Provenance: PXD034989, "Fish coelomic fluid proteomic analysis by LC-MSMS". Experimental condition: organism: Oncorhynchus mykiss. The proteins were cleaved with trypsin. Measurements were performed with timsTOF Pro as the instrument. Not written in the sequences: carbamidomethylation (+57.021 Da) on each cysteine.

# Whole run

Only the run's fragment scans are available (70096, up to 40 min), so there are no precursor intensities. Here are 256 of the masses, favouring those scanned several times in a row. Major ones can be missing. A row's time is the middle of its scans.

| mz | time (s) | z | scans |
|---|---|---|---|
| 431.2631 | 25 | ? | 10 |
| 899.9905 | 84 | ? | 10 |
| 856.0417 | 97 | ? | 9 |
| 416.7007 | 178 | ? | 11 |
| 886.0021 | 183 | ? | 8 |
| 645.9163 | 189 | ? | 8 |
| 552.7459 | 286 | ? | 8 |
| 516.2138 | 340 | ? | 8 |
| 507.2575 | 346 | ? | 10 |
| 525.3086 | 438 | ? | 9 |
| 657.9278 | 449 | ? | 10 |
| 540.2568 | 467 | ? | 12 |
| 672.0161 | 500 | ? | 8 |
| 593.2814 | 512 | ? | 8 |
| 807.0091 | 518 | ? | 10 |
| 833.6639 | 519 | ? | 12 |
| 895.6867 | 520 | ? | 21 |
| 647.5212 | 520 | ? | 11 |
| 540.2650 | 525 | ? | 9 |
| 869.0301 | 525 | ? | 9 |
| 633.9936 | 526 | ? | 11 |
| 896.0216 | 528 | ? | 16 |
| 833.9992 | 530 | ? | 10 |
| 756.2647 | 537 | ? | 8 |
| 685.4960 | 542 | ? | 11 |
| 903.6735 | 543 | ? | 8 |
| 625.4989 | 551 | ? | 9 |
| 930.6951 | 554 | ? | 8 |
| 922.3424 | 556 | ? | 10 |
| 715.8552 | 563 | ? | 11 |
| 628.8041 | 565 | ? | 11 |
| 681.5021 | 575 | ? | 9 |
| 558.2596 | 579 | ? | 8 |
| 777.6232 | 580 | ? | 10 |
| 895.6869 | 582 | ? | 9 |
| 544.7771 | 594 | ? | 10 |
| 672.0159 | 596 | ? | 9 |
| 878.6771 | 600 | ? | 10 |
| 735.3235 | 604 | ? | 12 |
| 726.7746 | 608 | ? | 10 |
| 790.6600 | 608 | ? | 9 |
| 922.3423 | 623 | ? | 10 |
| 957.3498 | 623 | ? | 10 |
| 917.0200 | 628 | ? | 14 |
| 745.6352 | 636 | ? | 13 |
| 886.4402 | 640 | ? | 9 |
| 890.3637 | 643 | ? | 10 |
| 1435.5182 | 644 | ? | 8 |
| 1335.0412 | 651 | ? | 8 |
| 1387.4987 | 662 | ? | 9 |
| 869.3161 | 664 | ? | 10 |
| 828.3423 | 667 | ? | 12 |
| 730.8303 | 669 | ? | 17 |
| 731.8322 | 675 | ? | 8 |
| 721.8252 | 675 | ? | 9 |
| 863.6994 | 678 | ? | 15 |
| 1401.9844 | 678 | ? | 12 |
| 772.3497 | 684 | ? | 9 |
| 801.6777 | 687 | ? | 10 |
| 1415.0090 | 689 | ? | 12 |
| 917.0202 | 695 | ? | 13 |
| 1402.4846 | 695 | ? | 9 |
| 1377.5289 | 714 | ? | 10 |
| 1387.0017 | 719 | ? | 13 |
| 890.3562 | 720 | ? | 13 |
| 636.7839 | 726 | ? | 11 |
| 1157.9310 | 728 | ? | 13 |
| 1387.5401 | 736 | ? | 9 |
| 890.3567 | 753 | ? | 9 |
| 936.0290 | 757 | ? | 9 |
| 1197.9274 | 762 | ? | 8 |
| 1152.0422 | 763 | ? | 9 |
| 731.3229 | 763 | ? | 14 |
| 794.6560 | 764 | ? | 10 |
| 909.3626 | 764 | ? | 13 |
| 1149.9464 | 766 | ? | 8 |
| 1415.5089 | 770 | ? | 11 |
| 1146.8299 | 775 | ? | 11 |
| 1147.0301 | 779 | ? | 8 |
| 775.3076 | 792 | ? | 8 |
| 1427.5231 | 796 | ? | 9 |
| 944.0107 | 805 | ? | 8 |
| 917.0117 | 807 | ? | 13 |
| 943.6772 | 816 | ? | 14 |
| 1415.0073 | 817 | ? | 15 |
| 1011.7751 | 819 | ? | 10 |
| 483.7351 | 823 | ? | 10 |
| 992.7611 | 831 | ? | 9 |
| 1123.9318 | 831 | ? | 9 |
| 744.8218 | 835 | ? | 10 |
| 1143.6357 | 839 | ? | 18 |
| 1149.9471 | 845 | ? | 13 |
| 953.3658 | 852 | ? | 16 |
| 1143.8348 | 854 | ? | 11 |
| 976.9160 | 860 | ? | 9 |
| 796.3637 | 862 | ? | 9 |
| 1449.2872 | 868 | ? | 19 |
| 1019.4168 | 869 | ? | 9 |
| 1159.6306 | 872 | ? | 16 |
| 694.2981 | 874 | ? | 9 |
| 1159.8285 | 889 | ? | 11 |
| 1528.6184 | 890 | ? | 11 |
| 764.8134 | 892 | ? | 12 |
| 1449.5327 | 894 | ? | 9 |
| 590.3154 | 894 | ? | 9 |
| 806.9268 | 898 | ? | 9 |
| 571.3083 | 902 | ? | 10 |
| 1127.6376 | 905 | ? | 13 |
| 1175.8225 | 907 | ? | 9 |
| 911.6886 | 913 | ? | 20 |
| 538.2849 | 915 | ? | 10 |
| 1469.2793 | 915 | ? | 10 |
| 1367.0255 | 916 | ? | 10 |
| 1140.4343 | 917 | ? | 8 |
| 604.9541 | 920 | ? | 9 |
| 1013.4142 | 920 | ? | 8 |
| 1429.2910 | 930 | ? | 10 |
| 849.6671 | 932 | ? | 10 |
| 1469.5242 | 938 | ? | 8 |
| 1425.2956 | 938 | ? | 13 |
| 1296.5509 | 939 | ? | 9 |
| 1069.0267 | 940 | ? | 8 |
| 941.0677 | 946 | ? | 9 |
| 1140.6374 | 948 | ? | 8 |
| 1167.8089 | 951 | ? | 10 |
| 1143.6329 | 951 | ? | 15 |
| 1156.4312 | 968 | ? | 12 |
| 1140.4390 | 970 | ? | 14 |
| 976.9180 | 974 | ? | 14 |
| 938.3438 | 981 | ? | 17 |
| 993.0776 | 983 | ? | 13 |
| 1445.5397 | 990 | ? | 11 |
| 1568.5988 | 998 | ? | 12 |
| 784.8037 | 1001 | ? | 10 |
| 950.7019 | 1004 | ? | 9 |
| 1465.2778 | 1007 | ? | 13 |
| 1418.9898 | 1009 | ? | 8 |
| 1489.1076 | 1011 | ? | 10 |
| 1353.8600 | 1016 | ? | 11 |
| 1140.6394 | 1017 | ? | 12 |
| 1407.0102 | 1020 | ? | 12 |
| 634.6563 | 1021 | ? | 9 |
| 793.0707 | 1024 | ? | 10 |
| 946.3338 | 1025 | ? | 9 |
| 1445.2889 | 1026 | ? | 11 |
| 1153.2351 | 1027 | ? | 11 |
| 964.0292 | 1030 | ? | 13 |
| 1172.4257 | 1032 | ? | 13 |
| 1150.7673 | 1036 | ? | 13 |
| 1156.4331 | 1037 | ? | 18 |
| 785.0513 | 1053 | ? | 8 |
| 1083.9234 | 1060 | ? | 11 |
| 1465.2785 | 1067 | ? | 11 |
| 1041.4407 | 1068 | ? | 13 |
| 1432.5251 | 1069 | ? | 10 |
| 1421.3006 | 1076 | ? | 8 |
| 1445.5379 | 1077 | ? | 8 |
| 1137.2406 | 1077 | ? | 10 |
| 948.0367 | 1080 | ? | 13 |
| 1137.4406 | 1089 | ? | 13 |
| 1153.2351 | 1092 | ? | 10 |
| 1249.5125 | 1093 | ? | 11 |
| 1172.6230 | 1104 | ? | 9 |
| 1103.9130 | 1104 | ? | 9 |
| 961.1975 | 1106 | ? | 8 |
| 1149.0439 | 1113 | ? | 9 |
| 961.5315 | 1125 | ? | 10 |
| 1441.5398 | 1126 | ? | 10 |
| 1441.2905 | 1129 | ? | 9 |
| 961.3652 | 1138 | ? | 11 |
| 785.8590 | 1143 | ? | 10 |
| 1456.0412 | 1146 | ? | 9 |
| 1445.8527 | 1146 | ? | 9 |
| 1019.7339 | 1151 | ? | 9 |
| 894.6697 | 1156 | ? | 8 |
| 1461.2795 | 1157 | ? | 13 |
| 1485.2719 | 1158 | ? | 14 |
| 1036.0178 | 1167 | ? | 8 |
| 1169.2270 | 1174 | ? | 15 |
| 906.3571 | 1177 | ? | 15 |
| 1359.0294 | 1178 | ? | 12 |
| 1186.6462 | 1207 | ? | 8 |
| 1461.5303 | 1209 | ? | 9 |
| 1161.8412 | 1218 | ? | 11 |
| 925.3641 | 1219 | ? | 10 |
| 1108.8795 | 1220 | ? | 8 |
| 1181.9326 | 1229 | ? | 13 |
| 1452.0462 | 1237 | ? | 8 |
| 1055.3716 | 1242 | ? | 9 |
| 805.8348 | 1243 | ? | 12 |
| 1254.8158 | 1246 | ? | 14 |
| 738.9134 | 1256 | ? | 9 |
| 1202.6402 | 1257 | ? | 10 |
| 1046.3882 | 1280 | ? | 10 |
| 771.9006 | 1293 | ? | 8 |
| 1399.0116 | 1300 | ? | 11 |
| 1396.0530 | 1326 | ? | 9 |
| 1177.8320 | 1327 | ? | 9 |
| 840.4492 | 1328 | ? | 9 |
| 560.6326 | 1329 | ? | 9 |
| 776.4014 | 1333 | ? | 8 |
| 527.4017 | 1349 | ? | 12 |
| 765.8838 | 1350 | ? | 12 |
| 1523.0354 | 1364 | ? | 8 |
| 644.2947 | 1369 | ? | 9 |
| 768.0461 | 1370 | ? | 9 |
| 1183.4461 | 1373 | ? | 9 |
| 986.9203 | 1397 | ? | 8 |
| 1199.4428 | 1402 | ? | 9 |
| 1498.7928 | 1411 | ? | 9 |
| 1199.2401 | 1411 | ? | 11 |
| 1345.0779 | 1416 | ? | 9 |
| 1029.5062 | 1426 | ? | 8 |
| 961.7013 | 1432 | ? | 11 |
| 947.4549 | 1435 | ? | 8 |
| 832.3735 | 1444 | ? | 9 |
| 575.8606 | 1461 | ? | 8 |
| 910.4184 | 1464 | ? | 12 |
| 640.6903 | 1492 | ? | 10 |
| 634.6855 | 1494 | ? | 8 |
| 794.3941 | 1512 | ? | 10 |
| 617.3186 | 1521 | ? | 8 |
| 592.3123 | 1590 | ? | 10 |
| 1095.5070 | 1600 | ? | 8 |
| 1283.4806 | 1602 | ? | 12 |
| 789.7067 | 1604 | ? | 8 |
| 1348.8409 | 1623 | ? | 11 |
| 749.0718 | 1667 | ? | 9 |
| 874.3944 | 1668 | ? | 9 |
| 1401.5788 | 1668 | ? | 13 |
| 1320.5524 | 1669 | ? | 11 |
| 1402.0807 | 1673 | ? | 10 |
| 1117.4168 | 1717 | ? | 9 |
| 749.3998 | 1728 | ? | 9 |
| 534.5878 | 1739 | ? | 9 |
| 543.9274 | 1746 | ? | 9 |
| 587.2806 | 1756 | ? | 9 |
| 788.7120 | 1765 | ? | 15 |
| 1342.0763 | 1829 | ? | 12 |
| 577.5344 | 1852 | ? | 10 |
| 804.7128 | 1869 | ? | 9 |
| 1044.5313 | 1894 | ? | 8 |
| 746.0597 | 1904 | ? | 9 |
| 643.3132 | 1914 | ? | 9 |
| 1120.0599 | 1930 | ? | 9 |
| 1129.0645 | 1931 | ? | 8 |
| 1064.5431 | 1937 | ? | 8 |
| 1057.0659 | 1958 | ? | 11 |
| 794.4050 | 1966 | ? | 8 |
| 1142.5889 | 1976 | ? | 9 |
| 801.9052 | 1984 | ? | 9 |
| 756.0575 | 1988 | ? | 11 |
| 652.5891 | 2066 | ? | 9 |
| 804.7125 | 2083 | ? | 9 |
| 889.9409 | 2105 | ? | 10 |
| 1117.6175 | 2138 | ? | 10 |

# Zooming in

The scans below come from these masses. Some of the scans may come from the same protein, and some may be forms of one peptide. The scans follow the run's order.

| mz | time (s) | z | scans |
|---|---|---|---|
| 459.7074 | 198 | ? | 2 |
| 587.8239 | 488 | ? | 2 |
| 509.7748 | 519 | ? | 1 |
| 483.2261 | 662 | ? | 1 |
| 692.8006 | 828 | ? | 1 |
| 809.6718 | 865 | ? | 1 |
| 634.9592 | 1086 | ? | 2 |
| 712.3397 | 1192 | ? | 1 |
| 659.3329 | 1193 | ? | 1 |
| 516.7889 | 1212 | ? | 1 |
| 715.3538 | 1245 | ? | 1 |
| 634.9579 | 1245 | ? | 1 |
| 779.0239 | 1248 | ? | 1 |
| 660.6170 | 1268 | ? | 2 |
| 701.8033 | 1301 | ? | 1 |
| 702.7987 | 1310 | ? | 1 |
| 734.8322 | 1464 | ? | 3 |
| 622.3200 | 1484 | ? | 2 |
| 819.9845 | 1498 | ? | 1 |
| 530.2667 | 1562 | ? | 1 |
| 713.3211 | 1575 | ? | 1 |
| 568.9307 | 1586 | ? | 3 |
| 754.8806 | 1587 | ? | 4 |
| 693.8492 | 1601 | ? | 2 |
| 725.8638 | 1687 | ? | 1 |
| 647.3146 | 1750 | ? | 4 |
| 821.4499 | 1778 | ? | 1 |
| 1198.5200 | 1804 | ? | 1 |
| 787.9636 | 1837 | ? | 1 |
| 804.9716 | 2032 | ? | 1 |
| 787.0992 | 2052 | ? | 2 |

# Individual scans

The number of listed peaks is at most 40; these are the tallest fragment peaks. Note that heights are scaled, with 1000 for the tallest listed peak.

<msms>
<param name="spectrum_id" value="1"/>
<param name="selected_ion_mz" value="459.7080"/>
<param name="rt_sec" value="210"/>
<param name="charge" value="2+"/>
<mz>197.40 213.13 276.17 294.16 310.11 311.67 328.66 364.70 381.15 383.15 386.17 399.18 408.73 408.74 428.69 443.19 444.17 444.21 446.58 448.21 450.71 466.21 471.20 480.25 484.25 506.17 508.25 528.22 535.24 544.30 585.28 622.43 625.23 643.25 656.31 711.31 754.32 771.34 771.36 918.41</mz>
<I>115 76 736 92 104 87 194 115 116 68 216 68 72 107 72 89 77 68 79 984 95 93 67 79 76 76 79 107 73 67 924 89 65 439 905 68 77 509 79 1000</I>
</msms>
Assignments: y2+ (276.17) | internal HGD (310.11) | y6++ (328.66) | y7++ (386.17) | y4+ (448.21) | prec-H2O++ (450.71) | b4+ (471.20) | b5+ (528.22) | y5+ (585.28) | b6-H2O+ (625.23) | b6+ (643.25) | y6+ (656.31) | y7-NH3+ (754.32) | y7+ (771.34) | prec+ (918.41)
Likeliest peptide: FDAHGDTR
Estimated confidence: very strong
From: Galectin (LEG, C1BIE6, Oncorhynchus mykiss)

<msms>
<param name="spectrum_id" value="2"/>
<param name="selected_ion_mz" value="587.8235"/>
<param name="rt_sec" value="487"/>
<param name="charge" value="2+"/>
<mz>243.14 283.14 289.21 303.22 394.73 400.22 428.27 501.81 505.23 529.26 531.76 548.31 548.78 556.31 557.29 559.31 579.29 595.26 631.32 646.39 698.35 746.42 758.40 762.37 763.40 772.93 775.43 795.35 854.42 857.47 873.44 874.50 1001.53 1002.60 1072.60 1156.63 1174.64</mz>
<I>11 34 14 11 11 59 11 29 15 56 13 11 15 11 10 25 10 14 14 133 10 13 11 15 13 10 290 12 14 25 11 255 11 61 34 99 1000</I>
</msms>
Assignments: b3-H2O+ (283.14) | y2+ (303.22) | b4+ (400.22) | y8++ (501.81) | b5+ (529.26) | y9++ (559.31) | y5+ (646.39) | y6-NH3+ (758.40) | y6+ (775.43) | b8-H2O+ (854.42) | y7-NH3+ (857.47) | y7+ (874.50) | y8+ (1002.60) | prec+ (1174.64)
Likeliest peptide: GDKVETELKR
Estimated confidence: very strong
From: Complement 4B (Chido blood group) (LOC110506677, A0A8K9V0M4, Oncorhynchus mykiss)

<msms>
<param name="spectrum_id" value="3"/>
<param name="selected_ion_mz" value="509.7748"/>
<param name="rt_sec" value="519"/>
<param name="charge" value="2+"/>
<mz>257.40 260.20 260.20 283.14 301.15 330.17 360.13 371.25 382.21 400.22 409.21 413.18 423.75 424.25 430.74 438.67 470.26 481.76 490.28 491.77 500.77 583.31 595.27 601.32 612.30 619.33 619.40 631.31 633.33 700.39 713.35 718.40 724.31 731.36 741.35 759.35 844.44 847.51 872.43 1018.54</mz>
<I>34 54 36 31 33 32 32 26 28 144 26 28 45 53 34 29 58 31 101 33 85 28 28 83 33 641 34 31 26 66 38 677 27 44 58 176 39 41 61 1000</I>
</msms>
Against scan 2, this peptide measures about 156.10 Da lighter. Shared peaks include that scan's b4+. Shifted by that mass: that scan's y5+ to 490.28 (y4+ here), y6+ to 619.33 (y5+ here), y7+ to 718.40 (y6+ here).
Assignments: y2+ (260.20) | b3-H2O+ (283.14) | b3+ (301.15) | b4-H2O+ (382.21) | b4+ (400.22) | y7++ (423.75) | y4+ (490.28) | prec-H2O++ (500.77) | y5-H2O+ (601.32) | b6-H2O+ (612.30) | y5+ (619.33) | y6-H2O+ (700.39) | y6+ (718.40) | a7+ (731.36) | b7+ (759.35) | a8+ (844.44) | b8+ (872.43) | prec+ (1018.54)
Likeliest peptide: GDKVETELK
Estimated confidence: very strong
From: Complement 4B (Chido blood group) (LOC110506677, A0A8K9V0M4, Oncorhynchus mykiss)

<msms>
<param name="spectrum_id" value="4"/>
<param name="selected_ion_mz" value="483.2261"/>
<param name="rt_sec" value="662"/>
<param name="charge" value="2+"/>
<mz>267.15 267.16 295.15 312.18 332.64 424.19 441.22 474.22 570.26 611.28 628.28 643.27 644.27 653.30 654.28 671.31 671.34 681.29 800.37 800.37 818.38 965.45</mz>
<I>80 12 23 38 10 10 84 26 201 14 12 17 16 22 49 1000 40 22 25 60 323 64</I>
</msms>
Assignments: a2+ (267.15) | b2+ (295.15) | y2+ (312.18) | y3-NH3+ (424.19) | y3+ (441.22) | prec-H2O++ (474.22) | y4+ (570.26) | y5-H2O+ (653.30) | b5+ (654.28) | y5+ (671.31) | y6-H2O+ (800.37) | y6+ (818.38) | prec+ (965.45)
Likeliest peptide: FFTEEHR
Estimated confidence: very strong
From: Pentraxin (PTX) domain-containing protein (GSONMT00069475001, A0A060W917, Oncorhynchus mykiss)

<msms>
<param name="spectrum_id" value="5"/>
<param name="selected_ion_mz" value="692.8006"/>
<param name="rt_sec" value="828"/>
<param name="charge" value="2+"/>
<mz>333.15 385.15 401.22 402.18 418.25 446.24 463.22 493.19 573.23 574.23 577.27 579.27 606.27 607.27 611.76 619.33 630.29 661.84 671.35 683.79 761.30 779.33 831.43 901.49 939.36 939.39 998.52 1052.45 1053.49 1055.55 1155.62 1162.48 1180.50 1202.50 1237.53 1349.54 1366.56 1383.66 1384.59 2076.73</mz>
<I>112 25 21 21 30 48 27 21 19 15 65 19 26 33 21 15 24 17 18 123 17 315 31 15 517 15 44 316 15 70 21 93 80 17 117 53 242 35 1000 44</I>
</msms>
Assignments: b3+ (333.15) | internal QLC (402.18) | a4+ (418.25) | b4+ (446.24) | y4+ (463.22) | y5+ (577.27) | b5+ (606.27) | prec-H2O++ (683.79) | y7+ (779.33) | y8+ (939.36) | y9+ (1052.45) | y10-H2O+ (1162.48) | y10+ (1180.50) | y11+ (1237.53) | prec+ (1384.59)
Likeliest peptide: FGQLCSDNSSNR
Estimated confidence: very strong
From: LECT2 neutrophil chemotactic factor (LECT2, Q8JJ67, Oncorhynchus mykiss)

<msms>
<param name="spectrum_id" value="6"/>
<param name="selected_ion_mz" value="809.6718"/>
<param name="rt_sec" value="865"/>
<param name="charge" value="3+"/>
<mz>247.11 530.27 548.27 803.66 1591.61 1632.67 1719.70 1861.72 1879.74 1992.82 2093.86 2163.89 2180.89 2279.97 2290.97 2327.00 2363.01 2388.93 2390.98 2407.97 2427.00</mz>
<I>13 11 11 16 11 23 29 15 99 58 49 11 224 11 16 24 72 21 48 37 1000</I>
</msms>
Assignments: b2+ (247.11) | b5-H2O+ (530.27) | b5+ (548.27) | prec-H2O+++ (803.66) | y13+ (1632.67) | y14+ (1719.70) | y15-H2O+ (1861.72) | y15+ (1879.74) | y16+ (1992.82) | y17+ (2093.86) | y18-NH3+ (2163.89) | y18+ (2180.89) | y19+ (2279.97) | prec+ (2427.00)
Likeliest peptide: M(+15.99)VSTLCSGDVCQCSERPCHK
Estimated confidence: strong
From: Complement 4B (Chido blood group) (LOC110506677, A0A8K9V0M4, Oncorhynchus mykiss)

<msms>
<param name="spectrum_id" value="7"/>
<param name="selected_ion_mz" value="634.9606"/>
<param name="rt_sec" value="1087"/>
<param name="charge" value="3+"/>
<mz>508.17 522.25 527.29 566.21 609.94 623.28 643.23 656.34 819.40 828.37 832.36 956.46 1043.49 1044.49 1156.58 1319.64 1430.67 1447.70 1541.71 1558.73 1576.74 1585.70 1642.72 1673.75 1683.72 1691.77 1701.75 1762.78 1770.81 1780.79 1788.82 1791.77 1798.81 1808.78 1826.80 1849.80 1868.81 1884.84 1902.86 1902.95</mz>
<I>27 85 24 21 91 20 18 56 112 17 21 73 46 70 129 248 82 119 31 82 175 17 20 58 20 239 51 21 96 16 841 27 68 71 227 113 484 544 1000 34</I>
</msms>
Assignments: y9++ (522.25) | y5+ (527.29) | y6+ (656.34) | y7+ (819.40) | y8+ (956.46) | y9+ (1043.49) | y10+ (1156.58) | y11+ (1319.64) | y12-NH3+ (1430.67) | y12+ (1447.70) | y13-H2O+ (1558.73) | y13+ (1576.74) | y14-H2O+ (1673.75) | y14+ (1691.77) | y15-H2O+ (1770.81) | y15+ (1788.82) | prec+ (1902.86)
Likeliest peptide: NPDEQYISHYEVSHGK
Estimated confidence: very strong
From: Complement 4B (Chido blood group) (LOC110506677, A0A8K9V0M4, Oncorhynchus mykiss)

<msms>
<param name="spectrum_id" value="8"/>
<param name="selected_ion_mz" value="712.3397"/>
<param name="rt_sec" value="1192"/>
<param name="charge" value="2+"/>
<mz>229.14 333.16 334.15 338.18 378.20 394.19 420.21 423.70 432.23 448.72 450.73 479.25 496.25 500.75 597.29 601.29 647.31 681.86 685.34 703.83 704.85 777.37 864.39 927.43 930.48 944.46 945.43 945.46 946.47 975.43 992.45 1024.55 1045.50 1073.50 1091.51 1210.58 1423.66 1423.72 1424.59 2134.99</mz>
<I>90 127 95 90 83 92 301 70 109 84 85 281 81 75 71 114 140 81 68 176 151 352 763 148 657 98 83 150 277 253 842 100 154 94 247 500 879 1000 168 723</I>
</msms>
Assignments: b3+ (333.16) | y4+ (420.21) | y8-H2O++ (423.70) | b4+ (432.23) | y11-H2O++ (601.29) | b6+ (647.31) | prec-NH3++ (703.83) | y7+ (777.37) | y8+ (864.39) | y9-NH3+ (975.43) | y9+ (992.45) | b10-H2O+ (1073.50) | b10+ (1091.51)
Likeliest peptide: GFQVQSEEVSDAK
Estimated confidence: very strong
From: ZP domain-containing protein (LOC110488251, A0A8C7NWB9, Oncorhynchus mykiss)

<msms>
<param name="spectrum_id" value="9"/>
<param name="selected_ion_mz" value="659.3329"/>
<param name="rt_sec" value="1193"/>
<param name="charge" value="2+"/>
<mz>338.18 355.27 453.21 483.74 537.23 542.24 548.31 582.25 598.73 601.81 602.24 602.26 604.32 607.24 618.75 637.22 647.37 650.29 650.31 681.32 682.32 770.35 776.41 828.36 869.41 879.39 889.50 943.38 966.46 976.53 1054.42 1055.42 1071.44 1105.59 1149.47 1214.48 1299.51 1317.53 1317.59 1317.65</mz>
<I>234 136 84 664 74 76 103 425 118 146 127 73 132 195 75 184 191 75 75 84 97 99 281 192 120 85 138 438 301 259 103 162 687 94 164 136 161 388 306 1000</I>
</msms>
Assignments: b5+ (542.24) | y5+ (548.31) | y11++ (601.81) | y6+ (647.37) | b7+ (770.35) | y7+ (776.41) | y8+ (889.50) | y9+ (976.53) | prec+ (1317.65)
Likeliest peptide: DPESLEVQTTAK
Estimated confidence: very strong
From: Cystatin domain-containing protein (GSONMT00004938001, A0A060YW19, Oncorhynchus mykiss)
Likely also present: NMQDM(+15.99)VEDYR, 2+, precursor 658.77. Ions: y2+ (338.18) | y3+ (453.21) | y4+ (582.25) | y6+ (828.36) | y7+ (943.38) | y8+ (1071.44)

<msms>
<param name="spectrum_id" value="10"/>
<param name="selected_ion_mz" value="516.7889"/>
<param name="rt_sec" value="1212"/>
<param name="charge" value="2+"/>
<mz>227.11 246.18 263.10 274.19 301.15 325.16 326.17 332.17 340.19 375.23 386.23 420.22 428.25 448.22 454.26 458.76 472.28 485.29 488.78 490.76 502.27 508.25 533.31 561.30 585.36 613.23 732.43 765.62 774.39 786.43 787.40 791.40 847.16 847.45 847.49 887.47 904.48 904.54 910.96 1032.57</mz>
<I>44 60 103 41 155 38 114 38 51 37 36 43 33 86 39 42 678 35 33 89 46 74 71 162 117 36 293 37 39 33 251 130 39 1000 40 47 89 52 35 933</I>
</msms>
Assignments: y2+ (246.18) | internal DF (263.10) | b3+ (301.15) | internal PEV (326.17) | y3+ (375.23) | a4+ (420.22) | b4+ (448.22) | y4-H2O+ (454.26) | y4+ (472.28) | a5+ (533.31) | b5+ (561.30) | y5+ (585.36) | y6+ (732.43) | b7+ (787.40) | y7+ (847.45) | prec+ (1032.57)
Likeliest peptide: GKDFIPEVK
Estimated confidence: very strong
From: Prothrombin (f2, A0A8K9UFT4, Oncorhynchus mykiss)

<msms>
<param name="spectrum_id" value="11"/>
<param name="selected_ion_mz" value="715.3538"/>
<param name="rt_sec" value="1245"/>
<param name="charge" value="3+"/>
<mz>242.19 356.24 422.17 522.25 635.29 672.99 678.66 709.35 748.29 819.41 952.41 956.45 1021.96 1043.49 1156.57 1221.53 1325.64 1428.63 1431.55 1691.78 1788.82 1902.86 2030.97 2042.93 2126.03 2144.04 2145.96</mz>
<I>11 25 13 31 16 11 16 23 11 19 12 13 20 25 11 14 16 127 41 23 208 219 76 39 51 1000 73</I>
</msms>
Compared with scan 7, the neutral mass is about 241.18 Da heavier. Shared peaks include scan 7's y7+, y8+, y9+, y9++, y10+, y14+ and y15+.
Assignments: y9++ (522.25) | prec-H2O+++ (709.35) | y7+ (819.41) | y8+ (956.45) | y9+ (1043.49) | y10+ (1156.57) | b11+ (1325.64) | y14+ (1691.78) | y15+ (1788.82) | y16+ (1902.86) | y17+ (2030.97) | prec+ (2144.04)
Likeliest peptide: LKNPDEQYISHYEVSHGK
Estimated confidence: strong
From: Complement 4B (Chido blood group) (LOC110506677, A0A8K9V0M4, Oncorhynchus mykiss)

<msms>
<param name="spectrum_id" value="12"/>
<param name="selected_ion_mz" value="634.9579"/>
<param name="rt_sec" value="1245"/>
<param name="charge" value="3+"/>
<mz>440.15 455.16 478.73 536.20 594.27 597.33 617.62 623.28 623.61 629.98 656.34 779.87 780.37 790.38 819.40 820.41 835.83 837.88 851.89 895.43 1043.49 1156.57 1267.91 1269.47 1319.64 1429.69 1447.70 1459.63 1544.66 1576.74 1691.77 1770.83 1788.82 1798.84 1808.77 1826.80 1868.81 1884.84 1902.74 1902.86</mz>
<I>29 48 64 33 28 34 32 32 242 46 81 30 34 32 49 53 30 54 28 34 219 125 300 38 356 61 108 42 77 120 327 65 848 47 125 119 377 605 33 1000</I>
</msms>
The same precursor as scan 7, but 3 min later. Recurring here: that scan's y7+, y9+, y10+, y11+, y12+, y13+, y14+ and y15+.
Assignments: y8++ (478.73) | internal DEQY (536.20) | y6+ (656.34) | y13-H2O++ (779.87) | y13-H2O++ isotope (780.37) | y7+ (819.40) | y14-NH3++ (837.88) | y9+ (1043.49) | y10+ (1156.57) | y11+ (1319.64) | y12-H2O+ (1429.69) | y12+ (1447.70) | b13-H2O+ (1544.66) | y13+ (1576.74) | y14+ (1691.77) | y15+ (1788.82) | prec+ (1902.86)
Likeliest peptide: NPDEQYISHYEVSHGK
Estimated confidence: very strong
From: Complement 4B (Chido blood group) (LOC110506677, A0A8K9V0M4, Oncorhynchus mykiss)

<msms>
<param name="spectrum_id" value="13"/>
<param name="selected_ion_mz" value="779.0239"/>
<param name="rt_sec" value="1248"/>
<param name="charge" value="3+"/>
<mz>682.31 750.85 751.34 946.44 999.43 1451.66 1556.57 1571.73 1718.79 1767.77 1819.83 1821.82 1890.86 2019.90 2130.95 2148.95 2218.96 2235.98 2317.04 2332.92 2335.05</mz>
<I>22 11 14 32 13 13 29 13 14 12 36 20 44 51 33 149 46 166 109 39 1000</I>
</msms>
Assignments: y11++ (682.31) | y12++ (750.85) | y8+ (999.43) | b13+ (1451.66) | y13+ (1571.73) | y14+ (1718.79) | y15+ (1819.83) | y16+ (1890.86) | y17+ (2019.90) | y18-H2O+ (2130.95) | y18+ (2148.95) | y19-NH3+ (2218.96) | y19+ (2235.98) | prec+ (2335.05)
Likeliest peptide: VSEEATFAHHNLDTEENYTK
Estimated confidence: very strong
From: ZP domain-containing protein (LOC110488251, A0A8C7NWB9, Oncorhynchus mykiss)

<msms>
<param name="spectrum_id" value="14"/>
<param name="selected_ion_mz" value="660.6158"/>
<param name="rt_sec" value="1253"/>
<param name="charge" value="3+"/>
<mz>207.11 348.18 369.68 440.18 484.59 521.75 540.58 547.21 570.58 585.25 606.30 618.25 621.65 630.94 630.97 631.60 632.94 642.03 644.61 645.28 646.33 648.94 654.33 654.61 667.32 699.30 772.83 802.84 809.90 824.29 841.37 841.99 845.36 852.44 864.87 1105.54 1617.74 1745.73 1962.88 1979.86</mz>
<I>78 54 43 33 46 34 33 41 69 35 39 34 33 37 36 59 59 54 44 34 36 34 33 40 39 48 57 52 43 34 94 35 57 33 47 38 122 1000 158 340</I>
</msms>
Assignments: a2+ (207.11) | b6-H2O+ (547.21) | y9++ (585.25) | y16+++ (631.60) | prec-H2O+++ (654.61) | y5+ (667.32) | y11-H2O++ (699.30) | y12++ (772.83) | y15-NH3++ (864.87) | y15+ (1745.73)
Likeliest peptide: SFGSGEM(+15.99)VCGERPM(+15.99)FEK
Estimated confidence: strong
From: Prothrombin (f2, A0A8K9UFT4, Oncorhynchus mykiss)

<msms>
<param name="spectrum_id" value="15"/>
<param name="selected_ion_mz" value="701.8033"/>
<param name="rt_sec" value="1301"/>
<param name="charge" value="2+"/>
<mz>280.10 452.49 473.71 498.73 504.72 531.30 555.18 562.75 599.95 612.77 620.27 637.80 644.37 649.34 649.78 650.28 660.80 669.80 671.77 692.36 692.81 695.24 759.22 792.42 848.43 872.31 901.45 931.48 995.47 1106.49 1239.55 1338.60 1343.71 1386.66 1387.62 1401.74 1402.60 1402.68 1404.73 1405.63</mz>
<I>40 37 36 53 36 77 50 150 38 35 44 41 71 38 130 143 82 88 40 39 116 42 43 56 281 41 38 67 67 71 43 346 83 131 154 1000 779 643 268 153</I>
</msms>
Assignments: y5+ (531.30) | b4+ (555.18) | y10++ (562.75) | y11++ (620.27) | y6+ (644.37) | prec-CH4SO++ (669.80) | b6-CH4SO+ (695.24) | b6+ (759.22) | y8+ (848.43) | b7+ (872.31) | y9+ (995.47) | y10-H2O+ (1106.49) | y11+ (1239.55) | prec+ (1402.60)
Likeliest peptide: YDEM(+15.99)GM(+15.99)LDAVAR
Estimated confidence: very strong
From: Pro-cathepsin H (ctsh, A0A060YPS5, Oncorhynchus mykiss)

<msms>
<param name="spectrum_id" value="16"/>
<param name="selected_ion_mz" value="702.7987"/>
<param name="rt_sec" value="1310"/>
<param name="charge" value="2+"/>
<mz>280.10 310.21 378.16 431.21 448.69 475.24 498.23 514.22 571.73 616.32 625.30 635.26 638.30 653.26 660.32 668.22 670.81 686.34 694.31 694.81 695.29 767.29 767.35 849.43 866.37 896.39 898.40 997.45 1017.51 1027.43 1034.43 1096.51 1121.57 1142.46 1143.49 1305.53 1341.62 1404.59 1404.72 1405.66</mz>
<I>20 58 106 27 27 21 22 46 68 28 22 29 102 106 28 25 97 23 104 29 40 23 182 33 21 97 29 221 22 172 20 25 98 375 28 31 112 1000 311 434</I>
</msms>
Assignments: b3+ (378.16) | y6++ (448.69) | y3+ (475.24) | y7++ (514.22) | y8++ (571.73) | y4+ (638.30) | y9++ (653.26) | b6+ (767.29) | y5+ (767.35) | y6+ (896.39) | y7+ (1027.43) | y8+ (1142.46) | y9+ (1305.53) | prec+ (1404.59)
Likeliest peptide: VYDMEEYYHR
Estimated confidence: very strong
From: Pro-cathepsin H (ctsh, A0A060YPS5, Oncorhynchus mykiss)

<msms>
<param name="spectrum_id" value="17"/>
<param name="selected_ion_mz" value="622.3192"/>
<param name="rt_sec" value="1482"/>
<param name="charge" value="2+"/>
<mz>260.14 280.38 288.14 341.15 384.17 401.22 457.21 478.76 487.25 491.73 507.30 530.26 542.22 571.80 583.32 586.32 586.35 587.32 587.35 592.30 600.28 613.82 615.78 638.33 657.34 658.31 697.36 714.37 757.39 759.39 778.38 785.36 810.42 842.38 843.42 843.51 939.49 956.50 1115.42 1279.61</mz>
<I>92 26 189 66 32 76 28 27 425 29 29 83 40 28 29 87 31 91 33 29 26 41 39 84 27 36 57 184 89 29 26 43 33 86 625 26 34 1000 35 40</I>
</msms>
Assignments: a2+ (260.14) | b2+ (288.14) | internal PNE (341.15) | b3+ (401.22) | y8++ (478.76) | y4+ (487.25) | b4+ (530.26) | y9++ (571.80) | y5+ (586.32) | b5+ (658.31) | y6+ (714.37) | b6+ (757.39) | y7+ (843.42) | y8-NH3+ (939.49) | y8+ (956.50)
Likeliest peptide: TWIEQVPNEK
Estimated confidence: very strong
From: Complement 4B (Chido blood group) (LOC110506677, A0A8K9V0M4, Oncorhynchus mykiss)

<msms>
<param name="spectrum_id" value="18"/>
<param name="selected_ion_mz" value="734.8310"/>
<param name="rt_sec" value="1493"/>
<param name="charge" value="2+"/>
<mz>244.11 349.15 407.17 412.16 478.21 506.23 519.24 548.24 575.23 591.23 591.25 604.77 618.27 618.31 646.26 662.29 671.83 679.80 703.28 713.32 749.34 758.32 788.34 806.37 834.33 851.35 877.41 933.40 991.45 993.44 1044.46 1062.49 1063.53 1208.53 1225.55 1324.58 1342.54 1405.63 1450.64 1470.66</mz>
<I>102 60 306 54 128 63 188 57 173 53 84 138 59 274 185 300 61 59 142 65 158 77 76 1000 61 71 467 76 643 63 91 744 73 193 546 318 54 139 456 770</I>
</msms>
Assignments: b2+ (244.11) | internal YAN (349.15) | b3+ (407.17) | b4+ (478.21) | y4+ (519.24) | b5-NH3+ (575.23) | y11-NH3++ (604.77) | y5+ (618.31) | b6-NH3+ (646.26) | b7-NH3+ (703.28) | y6+ (749.34) | y7+ (806.37) | b8-NH3+ (834.33) | b8+ (851.35) | y8+ (877.41) | b9-NH3+ (933.40) | y9+ (991.45) | y10+ (1062.49) | y11-NH3+ (1208.53) | y11+ (1225.55)
Likeliest peptide: GWYANAGMVNEEK
Estimated confidence: very strong
From: Complement 4B (Chido blood group) (LOC110506677, A0A8K9V0M4, Oncorhynchus mykiss)

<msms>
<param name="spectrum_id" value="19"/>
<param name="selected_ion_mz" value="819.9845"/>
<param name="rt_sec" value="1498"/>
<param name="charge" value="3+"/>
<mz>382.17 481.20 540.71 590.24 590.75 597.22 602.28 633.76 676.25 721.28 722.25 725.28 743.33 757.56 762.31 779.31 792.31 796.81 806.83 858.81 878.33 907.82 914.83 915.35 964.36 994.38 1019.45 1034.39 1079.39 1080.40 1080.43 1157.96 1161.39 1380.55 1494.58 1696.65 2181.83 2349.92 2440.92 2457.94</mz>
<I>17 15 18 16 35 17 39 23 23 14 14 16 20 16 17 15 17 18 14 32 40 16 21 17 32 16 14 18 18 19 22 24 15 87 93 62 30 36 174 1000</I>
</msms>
Assignments: y10++ (597.22) | y5+ (602.28) | y6+ (762.31) | y8+ (964.36) | y9+ (1079.39) | y9+ isotope (1080.40) | b13+ (1494.58) | b15+ (1696.65) | prec+ (2457.94)
Likeliest peptide: WGMGICAELCSNDSDCPNDEK
Estimated confidence: strong
From: WAP domain-containing protein (A0A674CP29, Salmo trutta)

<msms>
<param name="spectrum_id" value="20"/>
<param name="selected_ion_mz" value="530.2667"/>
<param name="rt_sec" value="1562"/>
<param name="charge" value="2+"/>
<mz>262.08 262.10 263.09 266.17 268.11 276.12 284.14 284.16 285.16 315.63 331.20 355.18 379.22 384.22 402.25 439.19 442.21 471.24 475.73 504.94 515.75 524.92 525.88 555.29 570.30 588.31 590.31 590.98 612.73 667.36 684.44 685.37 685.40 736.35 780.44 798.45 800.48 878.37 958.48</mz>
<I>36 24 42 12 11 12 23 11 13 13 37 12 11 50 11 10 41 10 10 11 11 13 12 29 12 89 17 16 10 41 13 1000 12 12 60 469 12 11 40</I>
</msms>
Assignments: b2+ (262.08) | internal PW (284.14) | y3+ (331.20) | internal PWA (355.18) | y4-H2O+ (384.22) | internal PWAS (442.21) | y5-H2O+ (570.30) | y5+ (588.31) | y6-H2O+ (667.36) | y6+ (685.37) | y7-H2O+ (780.44) | y7+ (798.45) | y8+ (958.48)
Likeliest peptide: TCLPWASPK
Estimated confidence: very strong
From: Prothrombin (LOC100136077, A0A8C7U7A7, Oncorhynchus mykiss)

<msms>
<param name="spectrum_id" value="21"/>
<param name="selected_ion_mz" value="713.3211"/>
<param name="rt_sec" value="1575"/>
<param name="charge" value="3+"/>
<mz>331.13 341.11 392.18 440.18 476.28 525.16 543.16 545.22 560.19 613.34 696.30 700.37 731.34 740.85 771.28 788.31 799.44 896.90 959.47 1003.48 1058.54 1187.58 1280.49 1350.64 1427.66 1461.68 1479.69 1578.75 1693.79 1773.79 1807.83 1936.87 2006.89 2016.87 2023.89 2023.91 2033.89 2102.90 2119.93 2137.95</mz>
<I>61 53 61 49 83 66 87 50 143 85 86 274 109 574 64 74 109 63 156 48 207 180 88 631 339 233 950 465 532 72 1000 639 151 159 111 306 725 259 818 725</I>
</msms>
Assignments: b3+ (331.13) | internal VEY (392.18) | y4+ (476.28) | b5-NH3+ (543.16) | b5+ (560.19) | y5+ (613.34) | y6+ (700.37) | y12-H2O++ (731.34) | b7-NH3+ (771.28) | b7+ (788.31) | y7+ (799.44) | y8+ (959.47) | y9+ (1058.54) | y10+ (1187.58) | y11+ (1350.64) | y12-H2O+ (1461.68) | y12+ (1479.69) | y13+ (1578.75) | y14+ (1693.79) | y15+ (1807.83) | y16+ (1936.87) | y17-NH3+ (2006.89) | y17+ (2023.91) | prec+ (2137.95)
Likeliest peptide: NSENDVEYEVCVSHSLTR
Estimated confidence: very strong
From: Complement 4B (Chido blood group) (LOC110506677, A0A8K9V0M4, Oncorhynchus mykiss)

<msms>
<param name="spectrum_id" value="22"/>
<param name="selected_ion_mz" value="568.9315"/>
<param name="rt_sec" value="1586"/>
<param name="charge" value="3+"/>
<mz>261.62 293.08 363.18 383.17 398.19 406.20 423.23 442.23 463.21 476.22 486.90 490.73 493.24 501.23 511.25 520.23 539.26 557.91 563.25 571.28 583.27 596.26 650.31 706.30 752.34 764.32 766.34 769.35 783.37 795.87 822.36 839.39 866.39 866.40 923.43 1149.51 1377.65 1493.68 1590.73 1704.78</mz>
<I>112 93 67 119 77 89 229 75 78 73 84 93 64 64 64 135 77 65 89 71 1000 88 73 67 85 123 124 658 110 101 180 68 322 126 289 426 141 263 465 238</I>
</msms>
Assignments: b7-NH3++ (383.17) | y3-NH3+ (406.20) | y3+ (423.23) | internal PDKT (442.23) | prec-NH3+++ (563.25) | y4+ (583.27) | b12-H2O++ (706.30) | y5+ (769.35) | y13++ (795.87) | b8-NH3+ (822.36) | b8+ (839.39) | y6+ (866.40) | y9+ (1149.51) | y12+ (1493.68) | y13+ (1590.73) | prec+ (1704.78)
Likeliest peptide: NPDKTPEGPWCFTR
Estimated confidence: very strong
From: Prothrombin (f2, A0A8K9UFT4, Oncorhynchus mykiss)

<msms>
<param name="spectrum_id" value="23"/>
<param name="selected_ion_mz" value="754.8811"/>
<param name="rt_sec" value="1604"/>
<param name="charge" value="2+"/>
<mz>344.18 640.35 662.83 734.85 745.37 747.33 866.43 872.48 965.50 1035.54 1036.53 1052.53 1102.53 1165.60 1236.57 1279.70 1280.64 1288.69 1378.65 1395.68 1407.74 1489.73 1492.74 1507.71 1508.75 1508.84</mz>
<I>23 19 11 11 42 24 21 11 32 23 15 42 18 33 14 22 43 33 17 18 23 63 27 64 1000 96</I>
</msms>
Assignments: b7-H2O+ (747.33) | y7+ (872.48) | y8+ (1035.54) | y11+ (1280.64) | y12-NH3+ (1378.65) | y12+ (1395.68) | prec+ (1508.75)
Likeliest peptide: IDTGSYQVHVSFR
Estimated confidence: strong
From: CUB domain-containing protein (GSONMT00009098001, A0A060XWX1, Oncorhynchus mykiss)

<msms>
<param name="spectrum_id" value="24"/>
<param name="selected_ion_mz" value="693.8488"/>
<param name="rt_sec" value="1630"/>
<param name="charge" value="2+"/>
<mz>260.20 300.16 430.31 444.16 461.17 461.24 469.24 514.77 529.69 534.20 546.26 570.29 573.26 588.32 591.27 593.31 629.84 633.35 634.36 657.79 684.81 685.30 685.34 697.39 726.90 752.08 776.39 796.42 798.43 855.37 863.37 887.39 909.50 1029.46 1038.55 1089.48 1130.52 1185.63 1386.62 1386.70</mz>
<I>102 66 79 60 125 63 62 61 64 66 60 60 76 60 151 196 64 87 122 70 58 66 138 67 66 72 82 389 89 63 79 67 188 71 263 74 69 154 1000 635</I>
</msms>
Assignments: b4-NH3+ (461.17) | b5-H2O+ (573.26) | b5+ (591.27) | y10++ (593.31) | y6+ (633.35) | prec-NH3++ (685.34) | y7+ (796.42) | y8+ (909.50) | y9+ (1038.55)
Likeliest peptide: SNFELYTTNVAK
Estimated confidence: strong
From: Complement 4B (Chido blood group) (LOC110506677, A0A8K9V0M4, Oncorhynchus mykiss)

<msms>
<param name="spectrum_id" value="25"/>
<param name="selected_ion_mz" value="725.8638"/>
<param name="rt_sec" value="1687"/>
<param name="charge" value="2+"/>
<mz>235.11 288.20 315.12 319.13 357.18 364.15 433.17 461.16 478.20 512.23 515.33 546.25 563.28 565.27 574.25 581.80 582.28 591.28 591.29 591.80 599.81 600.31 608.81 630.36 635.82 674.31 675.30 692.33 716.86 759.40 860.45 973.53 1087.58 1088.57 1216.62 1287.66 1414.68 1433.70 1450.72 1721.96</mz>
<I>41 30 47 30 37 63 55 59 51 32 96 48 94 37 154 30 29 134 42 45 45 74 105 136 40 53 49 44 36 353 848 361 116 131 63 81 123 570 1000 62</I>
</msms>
Assignments: b2+ (235.11) | y2+ (288.20) | internal ENL (357.18) | b3+ (364.15) | b4-NH3+ (461.16) | b4+ (478.20) | y4+ (515.33) | b5-NH3+ (574.25) | b5+ (591.28) | y10-H2O++ (599.81) | y10++ (608.81) | y5+ (630.36) | y11-NH3++ (635.82) | b6-H2O+ (674.31) | b6-NH3+ (675.30) | b6+ (692.33) | prec-H2O++ (716.86) | y6+ (759.40) | y7+ (860.45) | y8+ (973.53) | y9+ (1087.58) | y9+ isotope (1088.57) | y10+ (1216.62) | y11+ (1287.66) | prec+ (1450.72)
Likeliest peptide: YAENLTEDNLIR
Estimated confidence: very strong
From: protein-glutamine gamma-glutamyltransferase (LOC110528485, A0A8C7UTF8, Oncorhynchus mykiss)

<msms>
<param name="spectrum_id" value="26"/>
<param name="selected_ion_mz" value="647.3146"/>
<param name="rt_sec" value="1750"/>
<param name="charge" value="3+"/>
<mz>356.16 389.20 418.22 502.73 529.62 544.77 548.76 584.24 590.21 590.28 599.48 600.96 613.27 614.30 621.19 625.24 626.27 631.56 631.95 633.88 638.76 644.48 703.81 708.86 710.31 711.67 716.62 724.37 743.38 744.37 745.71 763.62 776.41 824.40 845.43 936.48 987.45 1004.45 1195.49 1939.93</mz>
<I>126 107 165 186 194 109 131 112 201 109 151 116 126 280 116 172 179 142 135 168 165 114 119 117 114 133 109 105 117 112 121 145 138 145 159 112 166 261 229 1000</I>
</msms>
Assignments: y9++ (502.73) | b10++ (548.76) | b11-H2O++ (590.28) | b7+ (710.31) | y7+ (743.38) | b9+ (936.48) | y9+ (1004.45) | prec+ (1939.93)
Likeliest peptide: TPGESHTLICTGSGFTFK
Estimated confidence: weak
From: Ig-like domain-containing protein (GSONMT00036382001, A0A060YET5, Oncorhynchus mykiss), if the peptide is right

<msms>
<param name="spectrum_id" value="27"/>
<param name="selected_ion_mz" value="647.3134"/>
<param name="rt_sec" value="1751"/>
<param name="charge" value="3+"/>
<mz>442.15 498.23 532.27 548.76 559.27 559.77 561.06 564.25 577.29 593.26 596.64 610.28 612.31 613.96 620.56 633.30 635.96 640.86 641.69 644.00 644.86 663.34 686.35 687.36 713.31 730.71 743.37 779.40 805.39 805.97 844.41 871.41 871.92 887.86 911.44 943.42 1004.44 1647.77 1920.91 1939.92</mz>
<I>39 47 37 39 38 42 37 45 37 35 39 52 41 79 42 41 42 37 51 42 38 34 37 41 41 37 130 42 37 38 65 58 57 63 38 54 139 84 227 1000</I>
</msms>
Assignments: b10++ (548.76) | y10++ (559.27) | y10++ isotope (559.77) | y6+ (686.35) | y7+ (743.37) | b8-H2O+ (805.39) | y8+ (844.41) | y16++ (871.41) | y17-NH3++ (911.44) | y9+ (1004.44) | prec+ (1939.92)
Likeliest peptide: TPGESHTLICTGSGFTFK
Estimated confidence: strong
From: Ig-like domain-containing protein (GSONMT00036382001, A0A060YET5, Oncorhynchus mykiss)

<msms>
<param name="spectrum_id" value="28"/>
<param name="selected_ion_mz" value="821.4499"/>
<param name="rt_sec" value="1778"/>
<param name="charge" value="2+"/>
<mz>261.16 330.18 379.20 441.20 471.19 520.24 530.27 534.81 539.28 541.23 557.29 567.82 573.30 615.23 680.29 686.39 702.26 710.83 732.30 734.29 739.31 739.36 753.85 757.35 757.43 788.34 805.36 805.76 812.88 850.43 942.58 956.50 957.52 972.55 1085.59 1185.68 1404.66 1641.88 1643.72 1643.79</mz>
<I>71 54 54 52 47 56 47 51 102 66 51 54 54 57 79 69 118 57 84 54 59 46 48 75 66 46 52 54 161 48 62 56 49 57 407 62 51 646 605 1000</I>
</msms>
Assignments: y2+ (261.16) | b6-H2O+ (539.28) | b6+ (557.29) | y6+ (573.30) | y7+ (686.39) | y8+ (757.43) | b10+ (956.50) | y11+ (1085.59) | prec+ (1641.88)
Likeliest peptide: ESGAIVNTIALGPSANK
Estimated confidence: strong
From: Chloride channel accessory 1 (A0A8C7NH37, Oncorhynchus mykiss)

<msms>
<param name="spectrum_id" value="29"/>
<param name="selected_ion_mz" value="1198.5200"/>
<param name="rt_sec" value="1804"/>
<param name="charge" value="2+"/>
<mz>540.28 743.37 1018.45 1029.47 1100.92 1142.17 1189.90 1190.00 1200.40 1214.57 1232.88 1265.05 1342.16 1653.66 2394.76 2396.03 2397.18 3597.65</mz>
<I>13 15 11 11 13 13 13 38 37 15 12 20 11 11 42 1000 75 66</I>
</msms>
Assignments: b6+ (743.37) | y9+ (1018.45) | prec-NH3++ (1190.00) | y15+ (1653.66) | prec+ (2396.03)
Likeliest peptide: DNLTLWTSDM(+15.99)QGDAGEEQQNK
Estimated confidence: weak
From: 14-3-3 protein epsilon (Q6UFZ5, Oncorhynchus mykiss), if the peptide is right

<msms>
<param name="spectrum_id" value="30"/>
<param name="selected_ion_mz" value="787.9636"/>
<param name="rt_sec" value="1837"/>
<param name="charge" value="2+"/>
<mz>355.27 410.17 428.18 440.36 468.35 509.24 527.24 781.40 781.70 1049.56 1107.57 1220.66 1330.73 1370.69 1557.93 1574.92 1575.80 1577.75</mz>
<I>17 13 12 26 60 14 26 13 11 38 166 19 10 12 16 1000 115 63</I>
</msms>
Assignments: b3+ (355.27) | a4+ (440.36) | b4+ (468.35) | y10+ (1107.57) | y11+ (1220.66) | prec+ (1574.92)
Likeliest peptide: KLIIPVETSNSFVK
Estimated confidence: weak
From: Pentraxin (PTX) domain-containing protein (GSONMT00069475001, A0A060W917, Oncorhynchus mykiss), if the peptide is right

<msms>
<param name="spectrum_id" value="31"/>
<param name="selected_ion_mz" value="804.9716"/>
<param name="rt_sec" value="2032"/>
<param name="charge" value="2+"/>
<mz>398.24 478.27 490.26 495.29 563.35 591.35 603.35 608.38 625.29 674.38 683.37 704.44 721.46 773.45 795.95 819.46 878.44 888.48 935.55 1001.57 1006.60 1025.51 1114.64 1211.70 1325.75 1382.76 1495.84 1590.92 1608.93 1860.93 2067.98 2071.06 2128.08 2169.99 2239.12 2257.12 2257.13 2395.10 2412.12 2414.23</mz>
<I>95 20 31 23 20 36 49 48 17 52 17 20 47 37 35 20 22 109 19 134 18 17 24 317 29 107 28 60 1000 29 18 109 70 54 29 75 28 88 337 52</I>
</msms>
Assignments: b4+ (398.24) | b5-NH3+ (478.27) | y5+ (490.26) | b5+ (495.29) | b6-NH3+ (591.35) | y6+ (603.35) | b6+ (608.38) | y7+ (674.38) | y14-NH3++ (683.37) | b7-NH3+ (704.44) | b7+ (721.46) | y8+ (773.45) | prec-H2O++ (795.95) | b8-NH3+ (819.46) | y9+ (888.48) | b9+ (935.55) | y10+ (1001.57) | b10+ (1006.60) | y11+ (1114.64) | y12+ (1211.70) | y13+ (1325.75) | y14+ (1382.76) | y15+ (1495.84) | prec+ (1608.93)
Likeliest peptide: LIGNPIIDVALTGQGK
Estimated confidence: very strong
From: Complement 4B (Chido blood group) (LOC110506677, A0A8K9V0M4, Oncorhynchus mykiss)

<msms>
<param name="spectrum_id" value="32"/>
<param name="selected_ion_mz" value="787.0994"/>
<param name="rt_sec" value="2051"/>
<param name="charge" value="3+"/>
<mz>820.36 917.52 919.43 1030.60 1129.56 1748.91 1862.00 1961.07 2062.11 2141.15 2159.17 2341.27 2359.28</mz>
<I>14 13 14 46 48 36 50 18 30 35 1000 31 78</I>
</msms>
Assignments: y6+ (820.36) | y7+ (919.43) | y9+ (1129.56) | y14+ (1748.91) | y15+ (1862.00) | y16+ (1961.07) | y17+ (2062.11) | y18-H2O+ (2141.15) | y18+ (2159.17) | prec+ (2359.28)
Likeliest peptide: SLPTVLQQIHLPIVEQDICR
Estimated confidence: strong
From: Prothrombin (LOC100136077, A0A8C7U7A7, Oncorhynchus mykiss)

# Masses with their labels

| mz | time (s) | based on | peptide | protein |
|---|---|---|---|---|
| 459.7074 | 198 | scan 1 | FDAHGDTR | LEG |
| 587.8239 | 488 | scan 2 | GDKVETELKR | Complement 4B (Chido blood group) (A0A8K9V0M4) |
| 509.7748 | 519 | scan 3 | GDKVETELK | Complement 4B (Chido blood group) (A0A8K9V0M4) |
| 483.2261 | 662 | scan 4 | FFTEEHR | Pentraxin (PTX) domain-containing protein (A0A060W917) |
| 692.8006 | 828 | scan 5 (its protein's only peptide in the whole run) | FGQLCSDNSSNR | LECT2 (rests on one peptide) |
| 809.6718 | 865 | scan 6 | M(+15.99)VSTLCSGDVCQCSERPCHK | Complement 4B (Chido blood group) (A0A8K9V0M4) |
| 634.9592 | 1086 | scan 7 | NPDEQYISHYEVSHGK | Complement 4B (Chido blood group) (A0A8K9V0M4) |
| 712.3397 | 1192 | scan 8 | GFQVQSEEVSDAK | ZP domain-containing protein (A0A8C7NWB9) |
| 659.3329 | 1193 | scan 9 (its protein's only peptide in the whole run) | DPESLEVQTTAK | Cystatin domain-containing protein (A0A060YW19) (rests on one peptide) |
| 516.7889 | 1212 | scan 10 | GKDFIPEVK | Prothrombin (A0A8K9UFT4) |
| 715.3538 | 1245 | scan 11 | LKNPDEQYISHYEVSHGK | Complement 4B (Chido blood group) (A0A8K9V0M4) |
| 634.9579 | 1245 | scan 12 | NPDEQYISHYEVSHGK | Complement 4B (Chido blood group) (A0A8K9V0M4) |
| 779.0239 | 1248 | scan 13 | VSEEATFAHHNLDTEENYTK | ZP domain-containing protein (A0A8C7NWB9) |
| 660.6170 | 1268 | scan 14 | SFGSGEM(+15.99)VCGERPM(+15.99)FEK | Prothrombin (A0A8K9UFT4) |
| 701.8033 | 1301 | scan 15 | YDEM(+15.99)GM(+15.99)LDAVAR | ctsh |
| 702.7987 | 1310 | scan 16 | VYDMEEYYHR | ctsh |
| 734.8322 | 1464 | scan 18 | GWYANAGMVNEEK | Complement 4B (Chido blood group) (A0A8K9V0M4) |
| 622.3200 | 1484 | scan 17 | TWIEQVPNEK | Complement 4B (Chido blood group) (A0A8K9V0M4) |
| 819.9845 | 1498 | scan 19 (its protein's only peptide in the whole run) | WGMGICAELCSNDSDCPNDEK | WAP domain-containing protein (A0A674CP29) (rests on one peptide) |
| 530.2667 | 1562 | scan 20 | TCLPWASPK | Prothrombin (A0A8C7U7A7) |
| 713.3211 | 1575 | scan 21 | NSENDVEYEVCVSHSLTR | Complement 4B (Chido blood group) (A0A8K9V0M4) |
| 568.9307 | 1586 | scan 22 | NPDKTPEGPWCFTR | Prothrombin (A0A8K9UFT4) |
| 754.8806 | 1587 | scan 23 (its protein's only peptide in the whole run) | IDTGSYQVHVSFR | CUB domain-containing protein (A0A060XWX1) (rests on one peptide) |
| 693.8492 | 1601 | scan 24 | SNFELYTTNVAK | Complement 4B (Chido blood group) (A0A8K9V0M4) |
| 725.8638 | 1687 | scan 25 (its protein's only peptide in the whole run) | YAENLTEDNLIR | protein-glutamine gamma-glutamyltransferase (A0A8C7UTF8) (rests on one peptide) |
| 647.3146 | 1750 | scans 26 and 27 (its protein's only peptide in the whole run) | TPGESHTLICTGSGFTFK | Ig-like domain-containing protein (A0A060YET5) (rests on one peptide) |
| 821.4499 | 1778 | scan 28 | ESGAIVNTIALGPSANK | Chloride channel accessory 1 (A0A8C7NH37) |
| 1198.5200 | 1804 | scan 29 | DNLTLWTSDM(+15.99)QGDAGEEQQNK (uncertain) | 14-3-3 protein epsilon (Q6UFZ5), if the peptide is right |
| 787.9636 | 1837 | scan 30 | KLIIPVETSNSFVK (uncertain) | Pentraxin (PTX) domain-containing protein (A0A060W917), if the peptide is right |
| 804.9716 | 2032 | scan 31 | LIGNPIIDVALTGQGK | Complement 4B (Chido blood group) (A0A8K9V0M4) |
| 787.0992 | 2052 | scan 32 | SLPTVLQQIHLPIVEQDICR | Prothrombin (A0A8C7U7A7) |

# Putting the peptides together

- Scans 2, 3, 6, 7, 11, 12, 17, 18, 21, 24 and 31: 10 peptides of Complement 4B (Chido blood group) (LOC110506677, A0A8K9V0M4, Oncorhynchus mykiss). These scans cover residues 1227-1239, 1336-1361, 1443-1460, 1486-1503, 1559-1578, 1618-1629 and 1687-1696 of its 1724 residues.
- Scans 8 and 13: 2 peptides of ZP domain-containing protein (LOC110488251, A0A8C7NWB9, Oncorhynchus mykiss). These scans cover residues 69-88 and 108-120 of its 612 residues.
- Scans 10, 14 and 22: 3 peptides of Prothrombin (f2, A0A8K9UFT4, Oncorhynchus mykiss). These scans cover residues 167-180, 253-261 and 328-344 of its 625 residues.
- Scans 15 and 16: 2 peptides of Pro-cathepsin H (ctsh, A0A060YPS5, Oncorhynchus mykiss). These scans cover residues 38-47 and 227-238 of its 328 residues.
- Scans 20 and 32: 2 peptides of Prothrombin (LOC100136077, A0A8C7U7A7, Oncorhynchus mykiss). These scans cover residues 249-257 and 524-543 of its 632 residues.